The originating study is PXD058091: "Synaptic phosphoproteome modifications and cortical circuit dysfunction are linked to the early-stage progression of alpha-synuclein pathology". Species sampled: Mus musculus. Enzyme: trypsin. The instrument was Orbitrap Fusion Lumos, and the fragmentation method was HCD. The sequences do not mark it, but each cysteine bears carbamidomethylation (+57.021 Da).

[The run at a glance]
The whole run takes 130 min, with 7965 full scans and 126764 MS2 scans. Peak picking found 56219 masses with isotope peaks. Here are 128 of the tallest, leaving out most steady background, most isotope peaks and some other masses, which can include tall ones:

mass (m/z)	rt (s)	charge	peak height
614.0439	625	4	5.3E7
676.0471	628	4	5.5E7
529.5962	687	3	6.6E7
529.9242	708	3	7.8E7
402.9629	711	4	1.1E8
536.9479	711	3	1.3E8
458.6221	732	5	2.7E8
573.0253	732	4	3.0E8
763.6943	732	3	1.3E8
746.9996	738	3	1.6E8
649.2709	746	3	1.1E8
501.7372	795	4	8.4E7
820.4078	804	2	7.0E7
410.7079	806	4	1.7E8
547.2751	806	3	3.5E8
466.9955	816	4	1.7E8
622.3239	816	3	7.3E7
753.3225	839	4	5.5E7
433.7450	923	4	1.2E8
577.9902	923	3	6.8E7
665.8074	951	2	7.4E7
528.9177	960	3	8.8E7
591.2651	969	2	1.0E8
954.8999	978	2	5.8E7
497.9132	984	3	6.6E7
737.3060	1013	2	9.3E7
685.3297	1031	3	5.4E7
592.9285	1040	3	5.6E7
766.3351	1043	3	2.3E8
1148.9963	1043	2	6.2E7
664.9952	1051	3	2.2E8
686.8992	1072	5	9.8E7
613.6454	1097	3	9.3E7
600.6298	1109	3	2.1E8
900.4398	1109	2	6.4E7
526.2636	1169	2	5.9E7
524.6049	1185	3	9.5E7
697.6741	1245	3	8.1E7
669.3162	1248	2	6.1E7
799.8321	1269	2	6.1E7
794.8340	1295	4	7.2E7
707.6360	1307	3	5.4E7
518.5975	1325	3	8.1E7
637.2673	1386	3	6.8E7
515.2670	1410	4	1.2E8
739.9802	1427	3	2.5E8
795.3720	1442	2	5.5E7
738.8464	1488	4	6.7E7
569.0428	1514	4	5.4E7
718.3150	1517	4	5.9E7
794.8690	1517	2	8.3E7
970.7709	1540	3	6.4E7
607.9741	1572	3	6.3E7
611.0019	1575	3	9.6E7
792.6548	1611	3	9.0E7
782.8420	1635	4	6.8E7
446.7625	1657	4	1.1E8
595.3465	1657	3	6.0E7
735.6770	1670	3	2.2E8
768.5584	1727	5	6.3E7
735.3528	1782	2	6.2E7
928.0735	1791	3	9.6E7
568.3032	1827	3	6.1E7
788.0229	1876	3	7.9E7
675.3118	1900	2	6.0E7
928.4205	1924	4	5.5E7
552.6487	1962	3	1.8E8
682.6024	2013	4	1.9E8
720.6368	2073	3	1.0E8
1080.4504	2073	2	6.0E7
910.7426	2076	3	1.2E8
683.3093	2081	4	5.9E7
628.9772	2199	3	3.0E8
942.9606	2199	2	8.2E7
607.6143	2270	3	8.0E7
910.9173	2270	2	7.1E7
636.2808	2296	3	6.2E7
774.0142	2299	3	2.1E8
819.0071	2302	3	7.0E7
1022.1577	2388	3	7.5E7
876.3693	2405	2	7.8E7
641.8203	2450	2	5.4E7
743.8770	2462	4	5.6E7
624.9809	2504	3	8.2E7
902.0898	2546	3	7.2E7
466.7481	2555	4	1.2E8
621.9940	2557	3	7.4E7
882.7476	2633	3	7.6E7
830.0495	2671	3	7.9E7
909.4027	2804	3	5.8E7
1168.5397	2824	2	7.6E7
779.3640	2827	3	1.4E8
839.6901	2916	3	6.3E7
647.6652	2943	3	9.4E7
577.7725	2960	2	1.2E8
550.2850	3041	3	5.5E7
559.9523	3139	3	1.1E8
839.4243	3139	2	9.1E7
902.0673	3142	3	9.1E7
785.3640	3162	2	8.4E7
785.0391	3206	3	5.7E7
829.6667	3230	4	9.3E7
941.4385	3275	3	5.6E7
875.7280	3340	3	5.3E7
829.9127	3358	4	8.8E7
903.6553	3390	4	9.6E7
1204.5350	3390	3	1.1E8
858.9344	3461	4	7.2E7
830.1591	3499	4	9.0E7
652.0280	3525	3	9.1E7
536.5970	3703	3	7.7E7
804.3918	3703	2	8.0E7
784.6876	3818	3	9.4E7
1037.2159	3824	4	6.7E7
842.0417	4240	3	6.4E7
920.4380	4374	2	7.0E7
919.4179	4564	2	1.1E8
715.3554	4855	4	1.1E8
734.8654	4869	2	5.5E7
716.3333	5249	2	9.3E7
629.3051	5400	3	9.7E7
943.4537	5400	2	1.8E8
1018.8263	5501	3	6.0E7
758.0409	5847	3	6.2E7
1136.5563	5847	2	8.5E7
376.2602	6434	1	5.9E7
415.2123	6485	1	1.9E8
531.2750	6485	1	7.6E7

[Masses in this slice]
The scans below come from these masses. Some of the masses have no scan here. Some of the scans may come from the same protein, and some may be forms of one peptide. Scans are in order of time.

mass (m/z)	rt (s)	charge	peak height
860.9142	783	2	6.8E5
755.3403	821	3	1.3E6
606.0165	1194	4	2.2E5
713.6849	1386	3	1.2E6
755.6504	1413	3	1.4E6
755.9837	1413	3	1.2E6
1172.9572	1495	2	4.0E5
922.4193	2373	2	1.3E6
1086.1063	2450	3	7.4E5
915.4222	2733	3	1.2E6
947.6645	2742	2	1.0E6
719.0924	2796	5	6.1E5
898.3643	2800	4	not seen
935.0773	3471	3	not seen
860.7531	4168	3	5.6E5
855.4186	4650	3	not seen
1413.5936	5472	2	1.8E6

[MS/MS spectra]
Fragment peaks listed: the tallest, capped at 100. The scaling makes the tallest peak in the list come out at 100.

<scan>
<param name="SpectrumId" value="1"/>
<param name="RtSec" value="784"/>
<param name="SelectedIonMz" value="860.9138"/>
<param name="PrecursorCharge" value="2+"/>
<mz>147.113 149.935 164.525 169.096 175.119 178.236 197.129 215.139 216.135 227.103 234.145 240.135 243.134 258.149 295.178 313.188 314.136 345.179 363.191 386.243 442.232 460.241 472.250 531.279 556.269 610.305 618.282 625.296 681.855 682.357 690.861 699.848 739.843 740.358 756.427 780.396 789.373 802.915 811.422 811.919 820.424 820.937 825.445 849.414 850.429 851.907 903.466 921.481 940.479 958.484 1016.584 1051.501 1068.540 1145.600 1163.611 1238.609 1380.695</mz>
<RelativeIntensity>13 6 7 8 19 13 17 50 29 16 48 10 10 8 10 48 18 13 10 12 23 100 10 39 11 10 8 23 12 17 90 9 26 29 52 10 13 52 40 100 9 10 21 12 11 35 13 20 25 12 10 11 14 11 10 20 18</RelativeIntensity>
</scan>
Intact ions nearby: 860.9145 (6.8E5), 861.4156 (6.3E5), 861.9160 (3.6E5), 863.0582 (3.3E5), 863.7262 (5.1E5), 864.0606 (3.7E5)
Matches: {"ELPSKQDS[+79.9663]PKAPESK": "highly likely"}
Source protein: Protein piccolo (Pclo, Q9QYX7)
Peak identities:
811.919 → precursor-98(2+)
460.241 → y4
690.861 → y13-98(2+)
756.427 → y7
215.139 → a2
313.188 → int PSK
234.145 → y2
531.279 → y5
851.907 → precursor-18(2+)
216.135 → y2-18
739.843 → y13(2+)
940.479 → y9-98
442.232 → y4-18
825.445 → y8-98
314.136 → int PES
227.103 → int PE
1068.540 → y10-98
345.179 → y3-18
147.113 → y1
1163.611 → b11-98
295.178 → int PSK-18
780.396 → b7-18
243.134 → b2
363.191 → y3
169.096 → int AP

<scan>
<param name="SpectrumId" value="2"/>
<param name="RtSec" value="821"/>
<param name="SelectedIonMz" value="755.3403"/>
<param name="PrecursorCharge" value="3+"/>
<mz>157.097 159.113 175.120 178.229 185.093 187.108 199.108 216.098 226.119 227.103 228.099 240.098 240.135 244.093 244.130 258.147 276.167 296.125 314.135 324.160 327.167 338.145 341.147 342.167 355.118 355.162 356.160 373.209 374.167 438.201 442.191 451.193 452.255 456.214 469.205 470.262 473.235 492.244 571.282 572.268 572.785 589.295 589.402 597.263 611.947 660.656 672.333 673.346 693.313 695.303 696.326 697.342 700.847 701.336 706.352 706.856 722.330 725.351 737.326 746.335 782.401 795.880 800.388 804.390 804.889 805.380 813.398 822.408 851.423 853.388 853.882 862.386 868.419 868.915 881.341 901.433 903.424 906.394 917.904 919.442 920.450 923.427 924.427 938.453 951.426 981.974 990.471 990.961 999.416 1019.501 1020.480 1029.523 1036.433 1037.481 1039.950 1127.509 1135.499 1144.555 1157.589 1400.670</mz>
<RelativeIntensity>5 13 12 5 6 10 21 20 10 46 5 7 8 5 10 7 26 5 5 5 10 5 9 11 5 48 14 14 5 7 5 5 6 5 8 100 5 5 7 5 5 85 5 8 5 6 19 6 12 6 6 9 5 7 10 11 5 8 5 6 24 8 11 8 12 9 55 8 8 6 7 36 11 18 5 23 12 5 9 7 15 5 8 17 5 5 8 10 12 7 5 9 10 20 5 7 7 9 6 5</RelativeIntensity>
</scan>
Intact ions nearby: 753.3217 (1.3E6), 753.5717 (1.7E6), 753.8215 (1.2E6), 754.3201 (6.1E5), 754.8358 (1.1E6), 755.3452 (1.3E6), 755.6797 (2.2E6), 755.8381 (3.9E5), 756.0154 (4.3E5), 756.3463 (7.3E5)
Matches: {"VSPEQPQDQQKTQT[+79.9663]PSETR": "highly likely"}
Source protein: Protein piccolo (Pclo, Q9QYX7)
Peak identities:
589.295 → y5
813.398 → y14-98(2+)
355.162 → int PEQ
862.386 → y14(2+)
276.167 → y2
901.433 → y8-98
672.333 → y6-98
159.113 → a2
999.416 → y8
693.313 → y17(3+)
175.120 → y1
800.388 → y7-98
187.108 → b2
341.147 → int PQD
917.904 → y15-17(2+)
990.471 → y17-98(2+)
597.263 → int PQDQQ
469.205 → int QPQD
1127.509 → y9
571.282 → y5-18
853.882 → y14-18(2+) iso1
695.303 → int PEQPQD
853.388 → y14-18(2+)
1157.589 → y10-98
700.847 → y12-98(2+)
314.135 → int SPE
881.341 → y7-17
572.268 → y5-17
492.244 → y4
1400.670 → y12-98
442.191 → int SPEQ
296.125 → int SPE-18

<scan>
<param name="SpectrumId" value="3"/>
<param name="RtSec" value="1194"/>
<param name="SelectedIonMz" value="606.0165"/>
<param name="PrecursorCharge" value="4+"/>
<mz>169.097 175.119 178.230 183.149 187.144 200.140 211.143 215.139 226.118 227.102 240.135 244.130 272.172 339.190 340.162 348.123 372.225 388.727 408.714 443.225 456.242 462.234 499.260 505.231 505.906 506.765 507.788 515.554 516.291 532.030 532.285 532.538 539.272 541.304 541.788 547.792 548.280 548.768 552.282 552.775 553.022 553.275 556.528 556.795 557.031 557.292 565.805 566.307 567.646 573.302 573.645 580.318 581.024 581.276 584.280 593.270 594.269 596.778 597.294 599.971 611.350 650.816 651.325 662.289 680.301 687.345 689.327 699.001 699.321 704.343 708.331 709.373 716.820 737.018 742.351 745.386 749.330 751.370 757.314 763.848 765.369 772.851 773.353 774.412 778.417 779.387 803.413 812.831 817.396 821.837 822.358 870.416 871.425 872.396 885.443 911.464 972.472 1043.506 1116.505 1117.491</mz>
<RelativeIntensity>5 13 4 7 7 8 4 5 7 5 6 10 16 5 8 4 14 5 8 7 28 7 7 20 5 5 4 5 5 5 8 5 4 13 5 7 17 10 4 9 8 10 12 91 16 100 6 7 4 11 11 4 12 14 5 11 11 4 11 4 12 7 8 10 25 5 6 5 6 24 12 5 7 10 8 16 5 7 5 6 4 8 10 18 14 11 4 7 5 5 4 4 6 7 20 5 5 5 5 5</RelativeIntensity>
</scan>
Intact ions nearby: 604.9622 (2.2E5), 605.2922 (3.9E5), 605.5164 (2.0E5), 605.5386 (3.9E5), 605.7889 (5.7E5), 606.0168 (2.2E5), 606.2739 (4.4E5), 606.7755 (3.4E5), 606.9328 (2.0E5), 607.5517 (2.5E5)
Matches: {"RASYDSVEDSSESENS[+79.9663]PVARR": "about even", "RASYDSVEDSSES[+79.9663]ENSPVARR": "less likely", "RASYDSVEDSS[+79.9663]ESENSPVARR": "less likely"}
Positional isomers that this scan does not fully resolve.
Source protein: Protein piccolo (Pclo, Q9QYX7)
Peak identities, taking the likeliest candidate:
680.301 → b6
175.119 → y1
708.331 → y13-98(2+)
593.270 → b5
773.353 → y14-98(2+) iso1
662.289 → b6-18
772.851 → y14-98(2+)
650.816 → y12-98(2+)
499.260 → y9-98(2+)
812.831 → y14-18(2+)
821.837 → y14(2+)
757.314 → y13(2+)
765.369 → y6

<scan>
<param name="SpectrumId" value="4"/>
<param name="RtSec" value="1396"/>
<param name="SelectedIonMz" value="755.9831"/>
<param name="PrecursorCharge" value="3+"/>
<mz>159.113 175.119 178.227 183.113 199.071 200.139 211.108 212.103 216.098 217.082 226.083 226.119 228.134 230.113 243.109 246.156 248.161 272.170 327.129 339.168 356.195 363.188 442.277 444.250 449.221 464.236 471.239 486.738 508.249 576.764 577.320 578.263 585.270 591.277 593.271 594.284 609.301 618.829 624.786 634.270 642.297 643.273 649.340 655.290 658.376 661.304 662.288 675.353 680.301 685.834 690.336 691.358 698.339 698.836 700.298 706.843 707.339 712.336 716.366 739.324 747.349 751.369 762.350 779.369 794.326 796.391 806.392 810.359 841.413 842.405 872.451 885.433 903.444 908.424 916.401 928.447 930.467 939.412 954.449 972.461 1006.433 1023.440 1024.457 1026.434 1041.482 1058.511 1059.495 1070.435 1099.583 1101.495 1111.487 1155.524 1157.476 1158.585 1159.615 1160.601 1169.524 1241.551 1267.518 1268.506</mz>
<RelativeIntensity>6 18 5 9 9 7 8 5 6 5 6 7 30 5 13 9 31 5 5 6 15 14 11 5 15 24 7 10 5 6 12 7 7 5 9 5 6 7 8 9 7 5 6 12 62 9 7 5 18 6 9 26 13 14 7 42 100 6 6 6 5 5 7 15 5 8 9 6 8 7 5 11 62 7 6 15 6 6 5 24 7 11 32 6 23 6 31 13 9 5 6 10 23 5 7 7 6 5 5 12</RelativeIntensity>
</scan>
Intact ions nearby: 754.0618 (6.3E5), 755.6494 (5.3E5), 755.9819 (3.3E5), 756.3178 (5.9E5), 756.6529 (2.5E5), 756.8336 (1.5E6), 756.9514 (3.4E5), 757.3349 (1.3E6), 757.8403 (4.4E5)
Matches: {"RASYDSVEDSSESENS[+79.9663]PVAR picked at isotope +1": "about even", "RASYDSVEDSSES[+79.9663]ENSPVAR picked at isotope +1": "less likely", "RASYDSVEDS[+79.9663]SESENSPVAR picked at isotope +1": "less likely", "RASYDSVEDSS[+79.9663]ESENSPVAR picked at isotope +1": "less likely"}
Positional isomers that this scan does not fully resolve.
Source protein: Protein piccolo (Pclo, Q9QYX7)
Peak identities, taking the likeliest candidate:
680.301 → b6
175.119 → y1
779.369 → b7
442.277 → y4
1023.440 → b9
246.156 → y2
593.271 → b5
841.413 → y8-98
662.288 → b6-18
762.350 → b7-17

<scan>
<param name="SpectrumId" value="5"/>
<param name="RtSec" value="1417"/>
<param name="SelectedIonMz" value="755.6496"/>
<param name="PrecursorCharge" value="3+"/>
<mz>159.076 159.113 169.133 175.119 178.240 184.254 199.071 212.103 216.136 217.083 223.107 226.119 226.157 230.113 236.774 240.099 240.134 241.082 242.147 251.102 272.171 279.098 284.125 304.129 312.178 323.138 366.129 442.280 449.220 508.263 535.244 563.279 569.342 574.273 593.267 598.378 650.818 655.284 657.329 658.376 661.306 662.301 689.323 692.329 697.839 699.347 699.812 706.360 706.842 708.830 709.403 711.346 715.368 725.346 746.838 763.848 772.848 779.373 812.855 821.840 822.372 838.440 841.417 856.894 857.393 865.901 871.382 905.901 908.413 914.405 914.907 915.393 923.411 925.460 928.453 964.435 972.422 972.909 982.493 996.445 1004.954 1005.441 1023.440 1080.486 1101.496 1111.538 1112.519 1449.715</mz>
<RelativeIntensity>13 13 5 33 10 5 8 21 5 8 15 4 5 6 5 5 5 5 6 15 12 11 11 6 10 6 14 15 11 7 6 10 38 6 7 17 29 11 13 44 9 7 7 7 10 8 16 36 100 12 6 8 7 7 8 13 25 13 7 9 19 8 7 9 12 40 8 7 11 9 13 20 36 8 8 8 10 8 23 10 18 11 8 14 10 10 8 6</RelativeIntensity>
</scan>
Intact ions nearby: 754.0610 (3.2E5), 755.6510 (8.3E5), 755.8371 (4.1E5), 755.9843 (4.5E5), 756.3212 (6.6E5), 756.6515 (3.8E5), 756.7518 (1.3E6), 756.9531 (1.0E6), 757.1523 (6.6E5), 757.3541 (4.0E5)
Matches: {"ASYDSVEDSSESENS[+79.9663]PVARR": "about even", "ASYDSVEDSS[+79.9663]ESENSPVARR": "less likely", "ASYDSVEDS[+79.9663]SESENSPVARR": "less likely", "ASYDSVEDSSES[+79.9663]ENSPVARR": "less likely"}
Positional isomers that this scan does not fully resolve.
Source protein: Protein piccolo (Pclo, Q9QYX7)
Peak identities, taking the likeliest candidate:
865.901 → y16-98(2+)
923.411 → y17-98(2+)
175.119 → y1
650.818 → y12-98(2+)
772.848 → y14-98(2+)
1004.954 → y18-98(2+)
598.378 → y5
699.812 → y12(2+)
366.129 → int SYD
159.076 → b2
821.840 → y14(2+)
871.382 → y15(2+)
905.901 → y16-18(2+)
304.129 → b3-18

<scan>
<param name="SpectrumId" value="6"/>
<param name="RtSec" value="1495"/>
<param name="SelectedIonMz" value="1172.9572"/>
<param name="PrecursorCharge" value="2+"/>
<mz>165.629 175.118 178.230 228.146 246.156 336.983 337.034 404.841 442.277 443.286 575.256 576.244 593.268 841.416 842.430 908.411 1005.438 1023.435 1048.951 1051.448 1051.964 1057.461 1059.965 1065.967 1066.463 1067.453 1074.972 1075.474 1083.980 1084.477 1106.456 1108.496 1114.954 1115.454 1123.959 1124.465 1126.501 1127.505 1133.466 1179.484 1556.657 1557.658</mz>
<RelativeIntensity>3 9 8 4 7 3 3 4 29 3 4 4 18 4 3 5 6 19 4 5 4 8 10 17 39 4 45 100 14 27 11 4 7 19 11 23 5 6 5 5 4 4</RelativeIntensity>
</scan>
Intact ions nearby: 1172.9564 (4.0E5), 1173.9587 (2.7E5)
Matches: {"RASYDSVEDSS[+79.9663]ESENS[+79.9663]PVAR": "less likely", "RASYDSVEDS[+79.9663]SESENS[+79.9663]PVAR": "less likely", "RASYDSVEDSS[+79.9663]ES[+79.9663]ENSPVAR": "less likely", "RASYDSVEDS[+79.9663]SES[+79.9663]ENSPVAR": "less likely"}
Positional isomers that this scan does not fully resolve.
Source protein: Protein piccolo (Pclo, Q9QYX7)
Peak identities, taking the likeliest candidate:
442.277 → y4
1124.465 → precursor-98(2+) iso1
1023.435 → b9
593.268 → b5
1123.959 → precursor-98(2+)
175.118 → y1
246.156 → y2
908.411 → b8
1179.484 → b11-98
228.146 → b2
841.416 → y8-98
576.244 → b5-17
575.256 → b5-18

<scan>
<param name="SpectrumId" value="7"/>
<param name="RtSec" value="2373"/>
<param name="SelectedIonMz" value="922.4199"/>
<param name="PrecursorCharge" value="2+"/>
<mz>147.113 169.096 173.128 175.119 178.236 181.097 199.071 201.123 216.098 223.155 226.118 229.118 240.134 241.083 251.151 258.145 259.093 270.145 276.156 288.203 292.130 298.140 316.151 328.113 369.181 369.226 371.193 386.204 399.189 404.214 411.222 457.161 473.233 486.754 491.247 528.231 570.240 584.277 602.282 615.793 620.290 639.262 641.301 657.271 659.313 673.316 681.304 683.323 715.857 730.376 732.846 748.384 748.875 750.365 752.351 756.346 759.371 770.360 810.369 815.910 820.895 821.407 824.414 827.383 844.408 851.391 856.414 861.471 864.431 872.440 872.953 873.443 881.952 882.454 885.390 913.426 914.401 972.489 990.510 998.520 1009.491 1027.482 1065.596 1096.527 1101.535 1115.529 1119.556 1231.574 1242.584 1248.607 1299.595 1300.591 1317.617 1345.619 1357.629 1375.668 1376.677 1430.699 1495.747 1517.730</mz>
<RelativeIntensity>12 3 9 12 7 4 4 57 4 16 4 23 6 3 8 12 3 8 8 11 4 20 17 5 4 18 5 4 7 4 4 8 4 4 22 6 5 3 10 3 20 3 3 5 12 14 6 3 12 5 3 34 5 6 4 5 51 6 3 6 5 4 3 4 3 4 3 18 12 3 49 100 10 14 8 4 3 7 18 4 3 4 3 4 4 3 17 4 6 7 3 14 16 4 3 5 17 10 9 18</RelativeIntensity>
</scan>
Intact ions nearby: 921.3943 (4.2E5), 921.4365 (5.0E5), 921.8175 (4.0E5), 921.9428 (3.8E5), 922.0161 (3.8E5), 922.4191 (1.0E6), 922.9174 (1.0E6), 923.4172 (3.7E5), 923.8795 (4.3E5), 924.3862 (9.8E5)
Matches: {"DISIS[+79.9663]EEEIKESQEK": "almost certain"}
Source protein: Protein piccolo (Pclo, Q9QYX7)
Peak identities:
201.123 → a2
759.371 → y13-98(2+)
748.384 → y6
229.118 → b2
491.247 → y4
620.290 → y5
298.140 → b3-18
1517.730 → y13-98
861.471 → y7
990.510 → y8
316.151 → b3
1119.556 → y9
1317.617 → y11-98
659.313 → y11-98(2+)
715.857 → y12-98(2+)
147.113 → y1
258.145 → y2-18
1430.699 → y12-98
602.282 → y5-18
276.156 → y2
885.390 → b8-98
1248.607 → y10
815.910 → y14-98(2+)
730.376 → y6-18
756.346 → b7-98
216.098 → int SQ
1101.535 → y9-18
404.214 → y3
473.233 → y4-18
386.204 → y3-18
411.222 → b4-18
486.754 → y8-18(2+)
1231.574 → y10-17
615.793 → y10-18(2+)
259.093 → int EE
241.083 → int EE-18

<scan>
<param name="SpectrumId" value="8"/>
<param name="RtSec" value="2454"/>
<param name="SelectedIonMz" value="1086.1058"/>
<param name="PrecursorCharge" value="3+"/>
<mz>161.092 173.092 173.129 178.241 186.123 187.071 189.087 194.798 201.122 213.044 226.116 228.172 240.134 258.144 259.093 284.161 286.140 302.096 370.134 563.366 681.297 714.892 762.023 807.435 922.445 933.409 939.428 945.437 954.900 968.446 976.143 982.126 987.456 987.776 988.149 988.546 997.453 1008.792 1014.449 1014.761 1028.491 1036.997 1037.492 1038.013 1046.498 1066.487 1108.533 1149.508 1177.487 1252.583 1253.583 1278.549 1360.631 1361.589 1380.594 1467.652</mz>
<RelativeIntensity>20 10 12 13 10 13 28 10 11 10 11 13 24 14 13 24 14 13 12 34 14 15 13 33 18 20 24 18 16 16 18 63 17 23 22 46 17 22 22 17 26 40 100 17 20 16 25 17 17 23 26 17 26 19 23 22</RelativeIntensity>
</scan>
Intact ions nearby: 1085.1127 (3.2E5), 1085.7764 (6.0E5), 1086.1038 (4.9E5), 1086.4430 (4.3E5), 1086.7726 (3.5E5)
Matches: {"TSIGSS[+79.9663]S[+79.9663]SEEYKQEDSQGSGEDEDFIRK picked at isotope +1": "less likely", "TSIGS[+79.9663]S[+79.9663]SSEEYKQEDSQGSGEDEDFIRK picked at isotope +1": "less likely", "TSIGS[+79.9663]SSS[+79.9663]EEYKQEDSQGSGEDEDFIRK picked at isotope +1": "less likely", "TSIGSS[+79.9663]SS[+79.9663]EEYKQEDSQGSGEDEDFIRK picked at isotope +1": "less likely"}
Positional isomers that this scan does not fully resolve.
Source protein: Protein piccolo (Pclo, Q9QYX7), if the peptide is right
Peak identities, taking the likeliest candidate:
563.366 → y4
807.435 → y6
189.087 → b2
1253.583 → y11 iso1
1108.533 → y9
284.161 → b3-18
1252.583 → y11
1467.652 → y13
161.092 → a2
922.445 → y7

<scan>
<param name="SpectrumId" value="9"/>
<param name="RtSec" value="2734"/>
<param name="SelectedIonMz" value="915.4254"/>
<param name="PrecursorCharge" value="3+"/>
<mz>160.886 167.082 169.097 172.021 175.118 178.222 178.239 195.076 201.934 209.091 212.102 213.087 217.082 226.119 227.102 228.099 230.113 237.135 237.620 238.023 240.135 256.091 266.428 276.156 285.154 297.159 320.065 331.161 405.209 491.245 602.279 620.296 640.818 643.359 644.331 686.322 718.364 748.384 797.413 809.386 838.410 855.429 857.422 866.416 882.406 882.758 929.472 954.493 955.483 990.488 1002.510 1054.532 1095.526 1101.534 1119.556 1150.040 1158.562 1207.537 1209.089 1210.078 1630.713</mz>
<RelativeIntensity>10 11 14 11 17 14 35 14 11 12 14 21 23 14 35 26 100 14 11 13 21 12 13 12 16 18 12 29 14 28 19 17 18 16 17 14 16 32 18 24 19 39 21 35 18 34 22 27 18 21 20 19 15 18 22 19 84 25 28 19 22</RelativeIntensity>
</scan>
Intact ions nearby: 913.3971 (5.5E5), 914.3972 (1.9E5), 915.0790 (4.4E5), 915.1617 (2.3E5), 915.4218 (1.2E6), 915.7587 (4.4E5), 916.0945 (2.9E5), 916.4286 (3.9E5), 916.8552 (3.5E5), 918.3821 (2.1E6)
Matches: {"TQTPSETRDIS[+79.9663]ISEEEIKESQEK": "less likely", "TQTPS[+79.9663]ETRDISISEEEIKESQEK": "less likely", "TQTPSETRDISIS[+79.9663]EEEIKESQEK": "less likely", "TQTPSET[+79.9663]RDISISEEEIKESQEK": "less likely"}
Positional isomers that this scan does not fully resolve.
Source protein: Protein piccolo (Pclo, Q9QYX7)
Peak identities, taking the likeliest candidate:
230.113 → b2
1158.562 → y20-98(2+)
882.758 → precursor-98(3+)
748.384 → y6
331.161 → b3
491.245 → y4
1209.089 → y21-98(2+)
1207.537 → y20(2+)
1119.556 → y9
213.087 → b2-17
1150.040 → y19-18(2+)
602.279 → y5-18
1101.534 → y9-18
620.296 → y5
212.102 → b2-18
276.156 → y2

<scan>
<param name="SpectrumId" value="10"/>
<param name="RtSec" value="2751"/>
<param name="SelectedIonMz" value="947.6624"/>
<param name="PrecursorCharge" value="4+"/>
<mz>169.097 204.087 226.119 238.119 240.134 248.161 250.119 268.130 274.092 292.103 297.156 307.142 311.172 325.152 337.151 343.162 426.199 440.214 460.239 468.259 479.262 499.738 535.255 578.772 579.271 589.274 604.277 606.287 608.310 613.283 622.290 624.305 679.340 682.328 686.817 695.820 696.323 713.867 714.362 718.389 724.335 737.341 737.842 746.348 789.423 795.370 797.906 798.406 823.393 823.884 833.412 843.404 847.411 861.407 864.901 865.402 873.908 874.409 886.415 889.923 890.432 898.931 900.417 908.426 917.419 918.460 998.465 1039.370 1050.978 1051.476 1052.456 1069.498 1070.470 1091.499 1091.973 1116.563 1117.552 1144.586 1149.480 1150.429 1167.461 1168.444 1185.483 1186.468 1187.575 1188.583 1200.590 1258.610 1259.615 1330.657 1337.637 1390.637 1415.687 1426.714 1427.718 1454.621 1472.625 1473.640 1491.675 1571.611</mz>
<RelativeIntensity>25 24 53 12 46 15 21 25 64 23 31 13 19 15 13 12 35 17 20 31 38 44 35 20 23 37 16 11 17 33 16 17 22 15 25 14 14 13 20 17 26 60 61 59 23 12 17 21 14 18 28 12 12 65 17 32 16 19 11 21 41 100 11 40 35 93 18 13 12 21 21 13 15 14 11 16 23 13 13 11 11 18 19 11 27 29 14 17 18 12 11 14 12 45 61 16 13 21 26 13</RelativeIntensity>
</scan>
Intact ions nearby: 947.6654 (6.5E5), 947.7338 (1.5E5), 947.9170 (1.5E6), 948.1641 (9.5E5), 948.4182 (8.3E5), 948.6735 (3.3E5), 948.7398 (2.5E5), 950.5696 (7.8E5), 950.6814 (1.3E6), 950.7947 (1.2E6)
Matches: {"SRGEGSSSLHASSFTPGTSPTSVSSLDEDSDSS[+79.9663]PSHK": "more likely than not", "SRGEGSSSLHASSFTPGTSPTSVSSLDEDSDS[+79.9663]SPSHK": "less likely"}
Positional isomers that this scan does not fully resolve.
Source protein: Protein piccolo (Pclo, Q9QYX7), if the peptide is right
Peak identities, taking the likeliest candidate:
861.407 → b9
737.842 → b15-17(2+)
737.341 → b15-18(2+)
746.348 → b15(2+)
226.119 → y4-17(2+)
499.738 → b10(2+)
908.426 → b19-18(2+)
917.419 → b19(2+)
535.255 → b11(2+)
613.283 → b13-18(2+)
865.402 → b18-17(2+)
468.259 → y4
833.412 → a9
1491.675 → b15
686.817 → b14-18(2+)
579.271 → b12(2+) iso1
1473.640 → y14-98 iso1
1051.476 → b11-18
578.772 → b12(2+)
874.409 → b18(2+) iso1
1185.483 → y11-98
998.465 → b10
864.901 → b18-18(2+)
440.214 → int PGTSP
624.305 → y6-98
873.908 → b18(2+)
622.290 → b13(2+)
1390.637 → b14
696.323 → b14(2+) iso1
823.393 → b17(2+)
695.820 → b14(2+)
1039.370 → y9
1069.498 → b11
1472.625 → y14-98
343.162 → int PGTS
843.404 → b9-18
1050.978 → b22-18(2+)

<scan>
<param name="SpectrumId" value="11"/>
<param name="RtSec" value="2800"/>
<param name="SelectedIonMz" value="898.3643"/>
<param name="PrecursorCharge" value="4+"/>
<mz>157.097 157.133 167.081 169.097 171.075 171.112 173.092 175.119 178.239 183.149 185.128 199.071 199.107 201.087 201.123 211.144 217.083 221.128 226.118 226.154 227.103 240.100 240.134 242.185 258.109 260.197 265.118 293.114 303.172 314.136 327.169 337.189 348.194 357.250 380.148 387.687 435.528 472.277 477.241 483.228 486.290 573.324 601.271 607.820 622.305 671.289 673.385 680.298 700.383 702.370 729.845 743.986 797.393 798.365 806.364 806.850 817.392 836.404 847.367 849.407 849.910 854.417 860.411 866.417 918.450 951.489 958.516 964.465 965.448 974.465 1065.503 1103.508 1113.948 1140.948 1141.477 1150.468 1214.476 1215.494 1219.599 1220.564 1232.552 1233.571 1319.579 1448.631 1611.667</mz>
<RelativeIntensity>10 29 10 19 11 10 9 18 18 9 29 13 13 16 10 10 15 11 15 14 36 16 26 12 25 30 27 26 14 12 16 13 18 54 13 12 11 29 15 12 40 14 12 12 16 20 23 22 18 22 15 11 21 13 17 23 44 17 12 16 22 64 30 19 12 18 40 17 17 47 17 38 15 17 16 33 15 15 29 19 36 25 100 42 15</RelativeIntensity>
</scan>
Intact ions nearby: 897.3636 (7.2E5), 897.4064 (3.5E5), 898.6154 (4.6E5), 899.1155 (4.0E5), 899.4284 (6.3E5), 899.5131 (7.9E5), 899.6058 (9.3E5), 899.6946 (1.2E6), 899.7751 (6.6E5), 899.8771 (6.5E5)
Matches: {"SSTSFDDDAGRRHS[+79.9663]WHDEDDETFDESPELK": "about even", "S[+79.9663]STSFDDDAGRRHSWHDEDDETFDESPELK": "less likely", "SS[+79.9663]TSFDDDAGRRHSWHDEDDETFDESPELK": "less likely", "SSTS[+79.9663]FDDDAGRRHSWHDEDDETFDESPELK": "less likely"}
Positional isomers that this scan does not fully resolve.
Source protein: Protein piccolo (Pclo, Q9QYX7)
Peak identities, taking the likeliest candidate:
1319.579 → y22-98(2+)
817.392 → y7
486.290 → y4
260.197 → y2
258.109 → b3-18
702.370 → y6
964.465 → y8
1065.503 → y9
1214.476 → b21-98(2+)
573.324 → y5
242.185 → y2-18

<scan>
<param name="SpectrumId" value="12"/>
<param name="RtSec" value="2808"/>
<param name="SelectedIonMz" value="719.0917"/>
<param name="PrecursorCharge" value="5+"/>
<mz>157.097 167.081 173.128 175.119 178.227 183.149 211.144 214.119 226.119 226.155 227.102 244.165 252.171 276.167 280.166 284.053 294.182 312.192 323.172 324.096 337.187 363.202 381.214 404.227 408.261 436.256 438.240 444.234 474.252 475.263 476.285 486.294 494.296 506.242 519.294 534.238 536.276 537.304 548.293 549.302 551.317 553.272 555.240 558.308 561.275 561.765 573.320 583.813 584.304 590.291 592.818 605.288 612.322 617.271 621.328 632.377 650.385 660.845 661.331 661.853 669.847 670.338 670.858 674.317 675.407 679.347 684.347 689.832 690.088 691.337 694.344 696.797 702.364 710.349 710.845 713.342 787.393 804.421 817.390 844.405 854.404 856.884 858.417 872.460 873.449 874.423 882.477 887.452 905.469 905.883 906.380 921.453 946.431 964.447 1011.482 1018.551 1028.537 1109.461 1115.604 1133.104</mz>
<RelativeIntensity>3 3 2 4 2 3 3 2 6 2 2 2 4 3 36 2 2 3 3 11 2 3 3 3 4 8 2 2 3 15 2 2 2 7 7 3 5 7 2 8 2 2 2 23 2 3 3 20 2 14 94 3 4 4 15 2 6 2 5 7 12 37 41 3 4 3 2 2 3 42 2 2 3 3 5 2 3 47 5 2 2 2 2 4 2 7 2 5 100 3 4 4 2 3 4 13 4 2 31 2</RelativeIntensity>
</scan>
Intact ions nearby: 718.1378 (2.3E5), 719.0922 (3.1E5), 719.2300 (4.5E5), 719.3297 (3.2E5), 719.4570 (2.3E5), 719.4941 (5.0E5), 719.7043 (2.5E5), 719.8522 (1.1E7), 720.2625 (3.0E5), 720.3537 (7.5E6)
Matches: {"S[+79.9663]STSFDDDAGRRHSWHDEDDETFDESPELK picked at isotope +1": "about even", "SS[+79.9663]TSFDDDAGRRHSWHDEDDETFDESPELK picked at isotope +1": "less likely", "SSTS[+79.9663]FDDDAGRRHSWHDEDDETFDESPELK picked at isotope +1": "less likely"}
Positional isomers that this scan does not fully resolve.
Source protein: Protein piccolo (Pclo, Q9QYX7), if the peptide is right
Peak identities, taking the likeliest candidate:
817.390 → y7
702.364 → y6
964.447 → y8
573.320 → y5
486.294 → y4
684.347 → y6-18

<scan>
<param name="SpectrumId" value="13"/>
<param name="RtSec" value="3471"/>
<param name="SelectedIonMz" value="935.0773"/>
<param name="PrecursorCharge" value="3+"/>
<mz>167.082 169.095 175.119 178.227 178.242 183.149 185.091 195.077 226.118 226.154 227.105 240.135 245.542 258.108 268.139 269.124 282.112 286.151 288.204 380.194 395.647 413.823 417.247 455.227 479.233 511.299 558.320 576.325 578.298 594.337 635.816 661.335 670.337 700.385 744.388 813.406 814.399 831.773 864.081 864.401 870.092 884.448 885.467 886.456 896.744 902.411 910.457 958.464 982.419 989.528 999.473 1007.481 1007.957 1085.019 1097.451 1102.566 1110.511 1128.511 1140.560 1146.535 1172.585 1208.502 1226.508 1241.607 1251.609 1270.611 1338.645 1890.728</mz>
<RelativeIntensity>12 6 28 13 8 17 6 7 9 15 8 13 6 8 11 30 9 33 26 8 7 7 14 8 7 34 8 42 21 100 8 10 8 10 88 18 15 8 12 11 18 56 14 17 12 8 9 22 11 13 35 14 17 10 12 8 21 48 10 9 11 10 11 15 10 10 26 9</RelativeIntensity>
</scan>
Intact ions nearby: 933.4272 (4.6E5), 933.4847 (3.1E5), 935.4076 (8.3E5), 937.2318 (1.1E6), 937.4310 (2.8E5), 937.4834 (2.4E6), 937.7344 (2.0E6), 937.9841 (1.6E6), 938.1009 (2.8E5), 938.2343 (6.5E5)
Matches: {"ERPKT[+79.9663]PPSNLS[+79.9663]PIEDAS[+79.9663]PTEELR": "more likely than not", "ERPKTPPS[+79.9663]NLS[+79.9663]PIEDAS[+79.9663]PTEELR": "less likely"}
Positional isomers that this scan does not fully resolve.
Source protein: Protein piccolo (Pclo, Q9QYX7)
Peak identities, taking the likeliest candidate:
594.337 → b5-98
744.388 → y6
884.448 → y8-98
1128.511 → y10-98
999.473 → y9-98
511.299 → b4
286.151 → b2
269.124 → b2-17
175.119 → y1
1338.645 → y12-98
288.204 → y2
813.406 → y7-98
226.154 → int PK
1241.607 → y11-98
417.247 → y3
989.528 → b9-98
167.082 → int PS-18
1097.451 → y9
268.139 → b2-18
982.419 → y8
902.411 → precursor-98(3+)
185.091 → int PS

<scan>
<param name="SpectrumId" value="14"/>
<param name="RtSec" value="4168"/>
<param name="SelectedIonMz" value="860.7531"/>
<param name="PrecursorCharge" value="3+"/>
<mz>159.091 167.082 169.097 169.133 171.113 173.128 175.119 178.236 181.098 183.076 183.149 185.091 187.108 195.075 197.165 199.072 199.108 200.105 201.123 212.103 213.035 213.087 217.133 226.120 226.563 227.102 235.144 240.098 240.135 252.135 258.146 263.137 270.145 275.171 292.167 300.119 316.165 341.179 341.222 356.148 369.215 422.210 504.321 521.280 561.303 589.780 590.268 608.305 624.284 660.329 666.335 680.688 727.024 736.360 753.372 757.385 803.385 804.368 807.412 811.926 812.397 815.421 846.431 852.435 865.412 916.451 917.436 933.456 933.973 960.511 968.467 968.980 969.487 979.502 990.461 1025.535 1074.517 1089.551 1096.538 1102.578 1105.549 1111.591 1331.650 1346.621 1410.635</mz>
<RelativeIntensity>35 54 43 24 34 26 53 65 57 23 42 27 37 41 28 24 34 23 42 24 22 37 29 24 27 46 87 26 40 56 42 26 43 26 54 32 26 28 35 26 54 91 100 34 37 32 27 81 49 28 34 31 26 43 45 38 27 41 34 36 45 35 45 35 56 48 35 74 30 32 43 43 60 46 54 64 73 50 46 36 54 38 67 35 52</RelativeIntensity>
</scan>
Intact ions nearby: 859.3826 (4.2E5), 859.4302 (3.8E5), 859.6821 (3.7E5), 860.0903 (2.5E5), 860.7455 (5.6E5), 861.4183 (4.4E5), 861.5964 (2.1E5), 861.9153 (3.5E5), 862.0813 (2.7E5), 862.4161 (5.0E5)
Matches: {"VYKLPTAVSLYS[+79.9663]PTDEQSVM[+15.9949]QK": "about even", "VYKLPTAVS[+79.9663]LYSPTDEQSVM[+15.9949]QK": "less likely", "VYKLPT[+79.9663]AVSLYSPTDEQSVM[+15.9949]QK": "less likely", "VYKLPTAVSLY[+79.9663]SPTDEQSVM[+15.9949]QK": "less likely"}
Positional isomers that this scan does not fully resolve.
Source protein: Protein piccolo (Pclo, Q9QYX7)
Peak identities, taking the likeliest candidate:
504.321 → b4
422.210 → y3
235.144 → a2
608.305 → y5
865.412 → y7
252.135 → int PTA-18
369.215 → int PTAV
1410.635 → y12-98
624.284 → y11-98(2+)
736.360 → y6
270.145 → int PTA
258.146 → y2-17
521.280 → y4
589.780 → y10(2+)
275.171 → y2
263.137 → b2

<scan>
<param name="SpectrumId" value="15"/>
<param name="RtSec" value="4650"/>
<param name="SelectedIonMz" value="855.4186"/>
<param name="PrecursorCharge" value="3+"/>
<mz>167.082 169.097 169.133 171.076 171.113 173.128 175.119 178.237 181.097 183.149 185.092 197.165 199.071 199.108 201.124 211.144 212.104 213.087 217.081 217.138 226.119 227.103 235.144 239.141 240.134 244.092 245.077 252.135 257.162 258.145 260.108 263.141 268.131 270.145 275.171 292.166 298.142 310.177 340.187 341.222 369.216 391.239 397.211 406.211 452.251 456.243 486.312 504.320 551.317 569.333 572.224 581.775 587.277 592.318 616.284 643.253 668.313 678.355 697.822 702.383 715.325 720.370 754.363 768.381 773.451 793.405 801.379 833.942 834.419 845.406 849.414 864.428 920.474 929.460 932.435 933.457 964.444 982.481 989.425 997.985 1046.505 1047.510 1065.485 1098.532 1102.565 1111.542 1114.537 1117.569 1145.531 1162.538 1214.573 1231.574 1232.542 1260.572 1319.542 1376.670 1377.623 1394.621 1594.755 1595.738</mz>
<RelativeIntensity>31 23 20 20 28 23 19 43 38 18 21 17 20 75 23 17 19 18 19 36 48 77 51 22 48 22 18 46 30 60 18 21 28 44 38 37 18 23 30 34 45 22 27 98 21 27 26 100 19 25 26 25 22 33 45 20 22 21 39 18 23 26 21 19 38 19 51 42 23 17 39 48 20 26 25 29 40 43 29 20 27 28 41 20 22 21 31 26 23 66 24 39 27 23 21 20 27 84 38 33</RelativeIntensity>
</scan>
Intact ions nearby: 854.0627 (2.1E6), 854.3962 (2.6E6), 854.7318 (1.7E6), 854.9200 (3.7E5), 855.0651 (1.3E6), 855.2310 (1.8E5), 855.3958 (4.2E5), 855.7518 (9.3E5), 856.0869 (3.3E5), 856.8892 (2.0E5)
Matches: {"VYKLPTAVSLYS[+79.9663]PTDEQSVMQK": "highly likely", "VYKLPTAVS[+79.9663]LYSPTDEQSVMQK": "less likely"}
Positional isomers that this scan does not fully resolve.
Source protein: Protein piccolo (Pclo, Q9QYX7)
Peak identities, taking the likeliest candidate:
504.320 → b4
406.211 → y3
1394.621 → y12-98
1162.538 → y10
258.145 → y2-17
235.144 → a2
252.135 → int PTA-18
369.216 → int PTAV
616.284 → y11-98(2+)
270.145 → int PTA
1065.485 → y9
964.444 → y8
1231.574 → y11-98
697.822 → y12-98(2+)
849.414 → y7
275.171 → y2
773.451 → b7
1594.755 → y14-98
592.318 → y5
257.162 → y2-18
933.457 → y17-98(2+)
456.243 → int PTAVS
486.312 → b4-18
720.370 → y6
569.333 → int PTAVSL
581.775 → y10(2+)
1145.531 → b20(2+)
1102.565 → y20-98(2+)
391.239 → b3
754.363 → y13-98(2+)
263.141 → b2

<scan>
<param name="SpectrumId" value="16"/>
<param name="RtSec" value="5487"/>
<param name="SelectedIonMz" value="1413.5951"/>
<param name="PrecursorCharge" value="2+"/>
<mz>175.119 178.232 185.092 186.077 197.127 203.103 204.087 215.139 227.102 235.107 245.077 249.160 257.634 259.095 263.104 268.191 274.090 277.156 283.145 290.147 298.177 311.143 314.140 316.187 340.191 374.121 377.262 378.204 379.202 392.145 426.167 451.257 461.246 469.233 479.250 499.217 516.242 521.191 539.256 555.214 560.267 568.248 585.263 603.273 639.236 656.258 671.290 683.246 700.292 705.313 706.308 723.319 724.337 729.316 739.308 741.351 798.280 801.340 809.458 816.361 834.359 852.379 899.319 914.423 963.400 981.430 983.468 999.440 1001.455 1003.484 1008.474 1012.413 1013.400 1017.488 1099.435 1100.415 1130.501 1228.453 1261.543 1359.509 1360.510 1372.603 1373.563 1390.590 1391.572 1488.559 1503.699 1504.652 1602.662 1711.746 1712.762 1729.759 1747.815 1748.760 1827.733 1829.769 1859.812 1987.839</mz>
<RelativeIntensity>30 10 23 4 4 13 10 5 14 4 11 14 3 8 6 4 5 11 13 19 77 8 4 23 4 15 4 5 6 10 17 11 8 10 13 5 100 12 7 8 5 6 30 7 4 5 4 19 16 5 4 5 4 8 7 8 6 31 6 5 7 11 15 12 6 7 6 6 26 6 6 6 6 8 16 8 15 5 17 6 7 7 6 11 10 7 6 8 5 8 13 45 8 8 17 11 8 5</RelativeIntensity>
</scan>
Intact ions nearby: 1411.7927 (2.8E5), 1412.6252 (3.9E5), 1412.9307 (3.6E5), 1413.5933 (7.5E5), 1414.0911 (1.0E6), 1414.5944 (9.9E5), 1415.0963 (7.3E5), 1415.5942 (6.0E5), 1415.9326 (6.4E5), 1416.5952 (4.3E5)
Matches: {"TTLYFDEEPELEMESLTDS[+79.9663]PEDR": "highly likely"}
Source protein: Protein piccolo (Pclo, Q9QYX7)
Peak identities:
516.242 → y4
298.177 → b3-18
1729.759 → y15-98
801.340 → y7-98
585.263 → y5-98
175.119 → y1
1001.455 → y9-98
316.187 → b3
185.092 → b2-18
290.147 → y2
683.246 → y5
1827.733 → y15
1261.543 → y11-98
426.167 → int YFD
1099.435 → y9
700.292 → y6-98
374.121 → int DEE
899.319 → y7
1130.501 → y10-98
227.102 → int EP
249.160 → int LY-28
203.103 → b2
479.250 → b4
521.191 → int FDEE
914.423 → y8-98
1390.590 → y12-98
277.156 → int LY
852.379 → b7-18
245.077 → int DE
451.257 → a4
392.145 → int FDE
469.233 → int EPEL
461.246 → b4-18
741.351 → b6
259.095 → int EE
729.316 → int PELEME
1488.559 → y12
981.430 → b8-18
1360.510 → y11 iso1
999.440 → b8
798.280 → y6
263.104 → int FD
1012.413 → y8
1359.509 → y11
499.217 → y4-17
1987.839 → y17-98
1228.453 → y10
378.204 → int TLY
215.139 → int TL
197.127 → int TL-18
235.107 → int FD-28

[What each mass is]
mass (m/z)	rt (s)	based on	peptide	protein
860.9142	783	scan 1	ELPSKQDS[+79.9663]PKAPESK	Pclo
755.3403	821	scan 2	VSPEQPQDQQKTQT[+79.9663]PSETR	Pclo
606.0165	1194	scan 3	RASYDSVEDSSESENS[+79.9663]PVARR (site uncertain)	Pclo
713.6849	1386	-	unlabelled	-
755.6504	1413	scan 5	ASYDSVEDSSESENS[+79.9663]PVARR (site uncertain)	Pclo
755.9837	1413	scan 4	RASYDSVEDSSESENS[+79.9663]PVAR picked at isotope +1 (site uncertain)	Pclo
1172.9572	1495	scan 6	RASYDSVEDSS[+79.9663]ESENS[+79.9663]PVAR (site uncertain)	Pclo
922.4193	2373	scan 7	DISIS[+79.9663]EEEIKESQEK	Pclo
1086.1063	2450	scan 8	TSIGSS[+79.9663]S[+79.9663]SEEYKQEDSQGSGEDEDFIRK picked at isotope +1 (only a guess)	Pclo, if the peptide is right
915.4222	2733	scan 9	TQTPSETRDIS[+79.9663]ISEEEIKESQEK (site uncertain)	Pclo
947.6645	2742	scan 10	SRGEGSSSLHASSFTPGTSPTSVSSLDEDSDSS[+79.9663]PSHK (uncertain)	Pclo, if the peptide is right
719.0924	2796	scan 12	S[+79.9663]STSFDDDAGRRHSWHDEDDETFDESPELK picked at isotope +1 (only a guess)	Pclo, if the peptide is right
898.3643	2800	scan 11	SSTSFDDDAGRRHS[+79.9663]WHDEDDETFDESPELK (site uncertain)	Pclo
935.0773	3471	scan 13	ERPKT[+79.9663]PPSNLS[+79.9663]PIEDAS[+79.9663]PTEELR (site uncertain)	Pclo
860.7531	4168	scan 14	VYKLPTAVSLYS[+79.9663]PTDEQSVM[+15.9949]QK (site uncertain)	Pclo
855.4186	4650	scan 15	VYKLPTAVSLYS[+79.9663]PTDEQSVMQK (site uncertain)	Pclo
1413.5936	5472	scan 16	TTLYFDEEPELEMESLTDS[+79.9663]PEDR	Pclo

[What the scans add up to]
- Scans 1, 2, 3, 4, 5, 6, 7, 9, 11, 13, 14, 15 and 16: 11 peptides of Protein piccolo (Pclo, Q9QYX7). These scans cover residues 629-643, 1377-1410, 1442-1462, 1550-1579, 1624-1646, 1756-1778 and 1818-1839 of its 5068 residues. Scans 8, 10 and 12 may belong here too.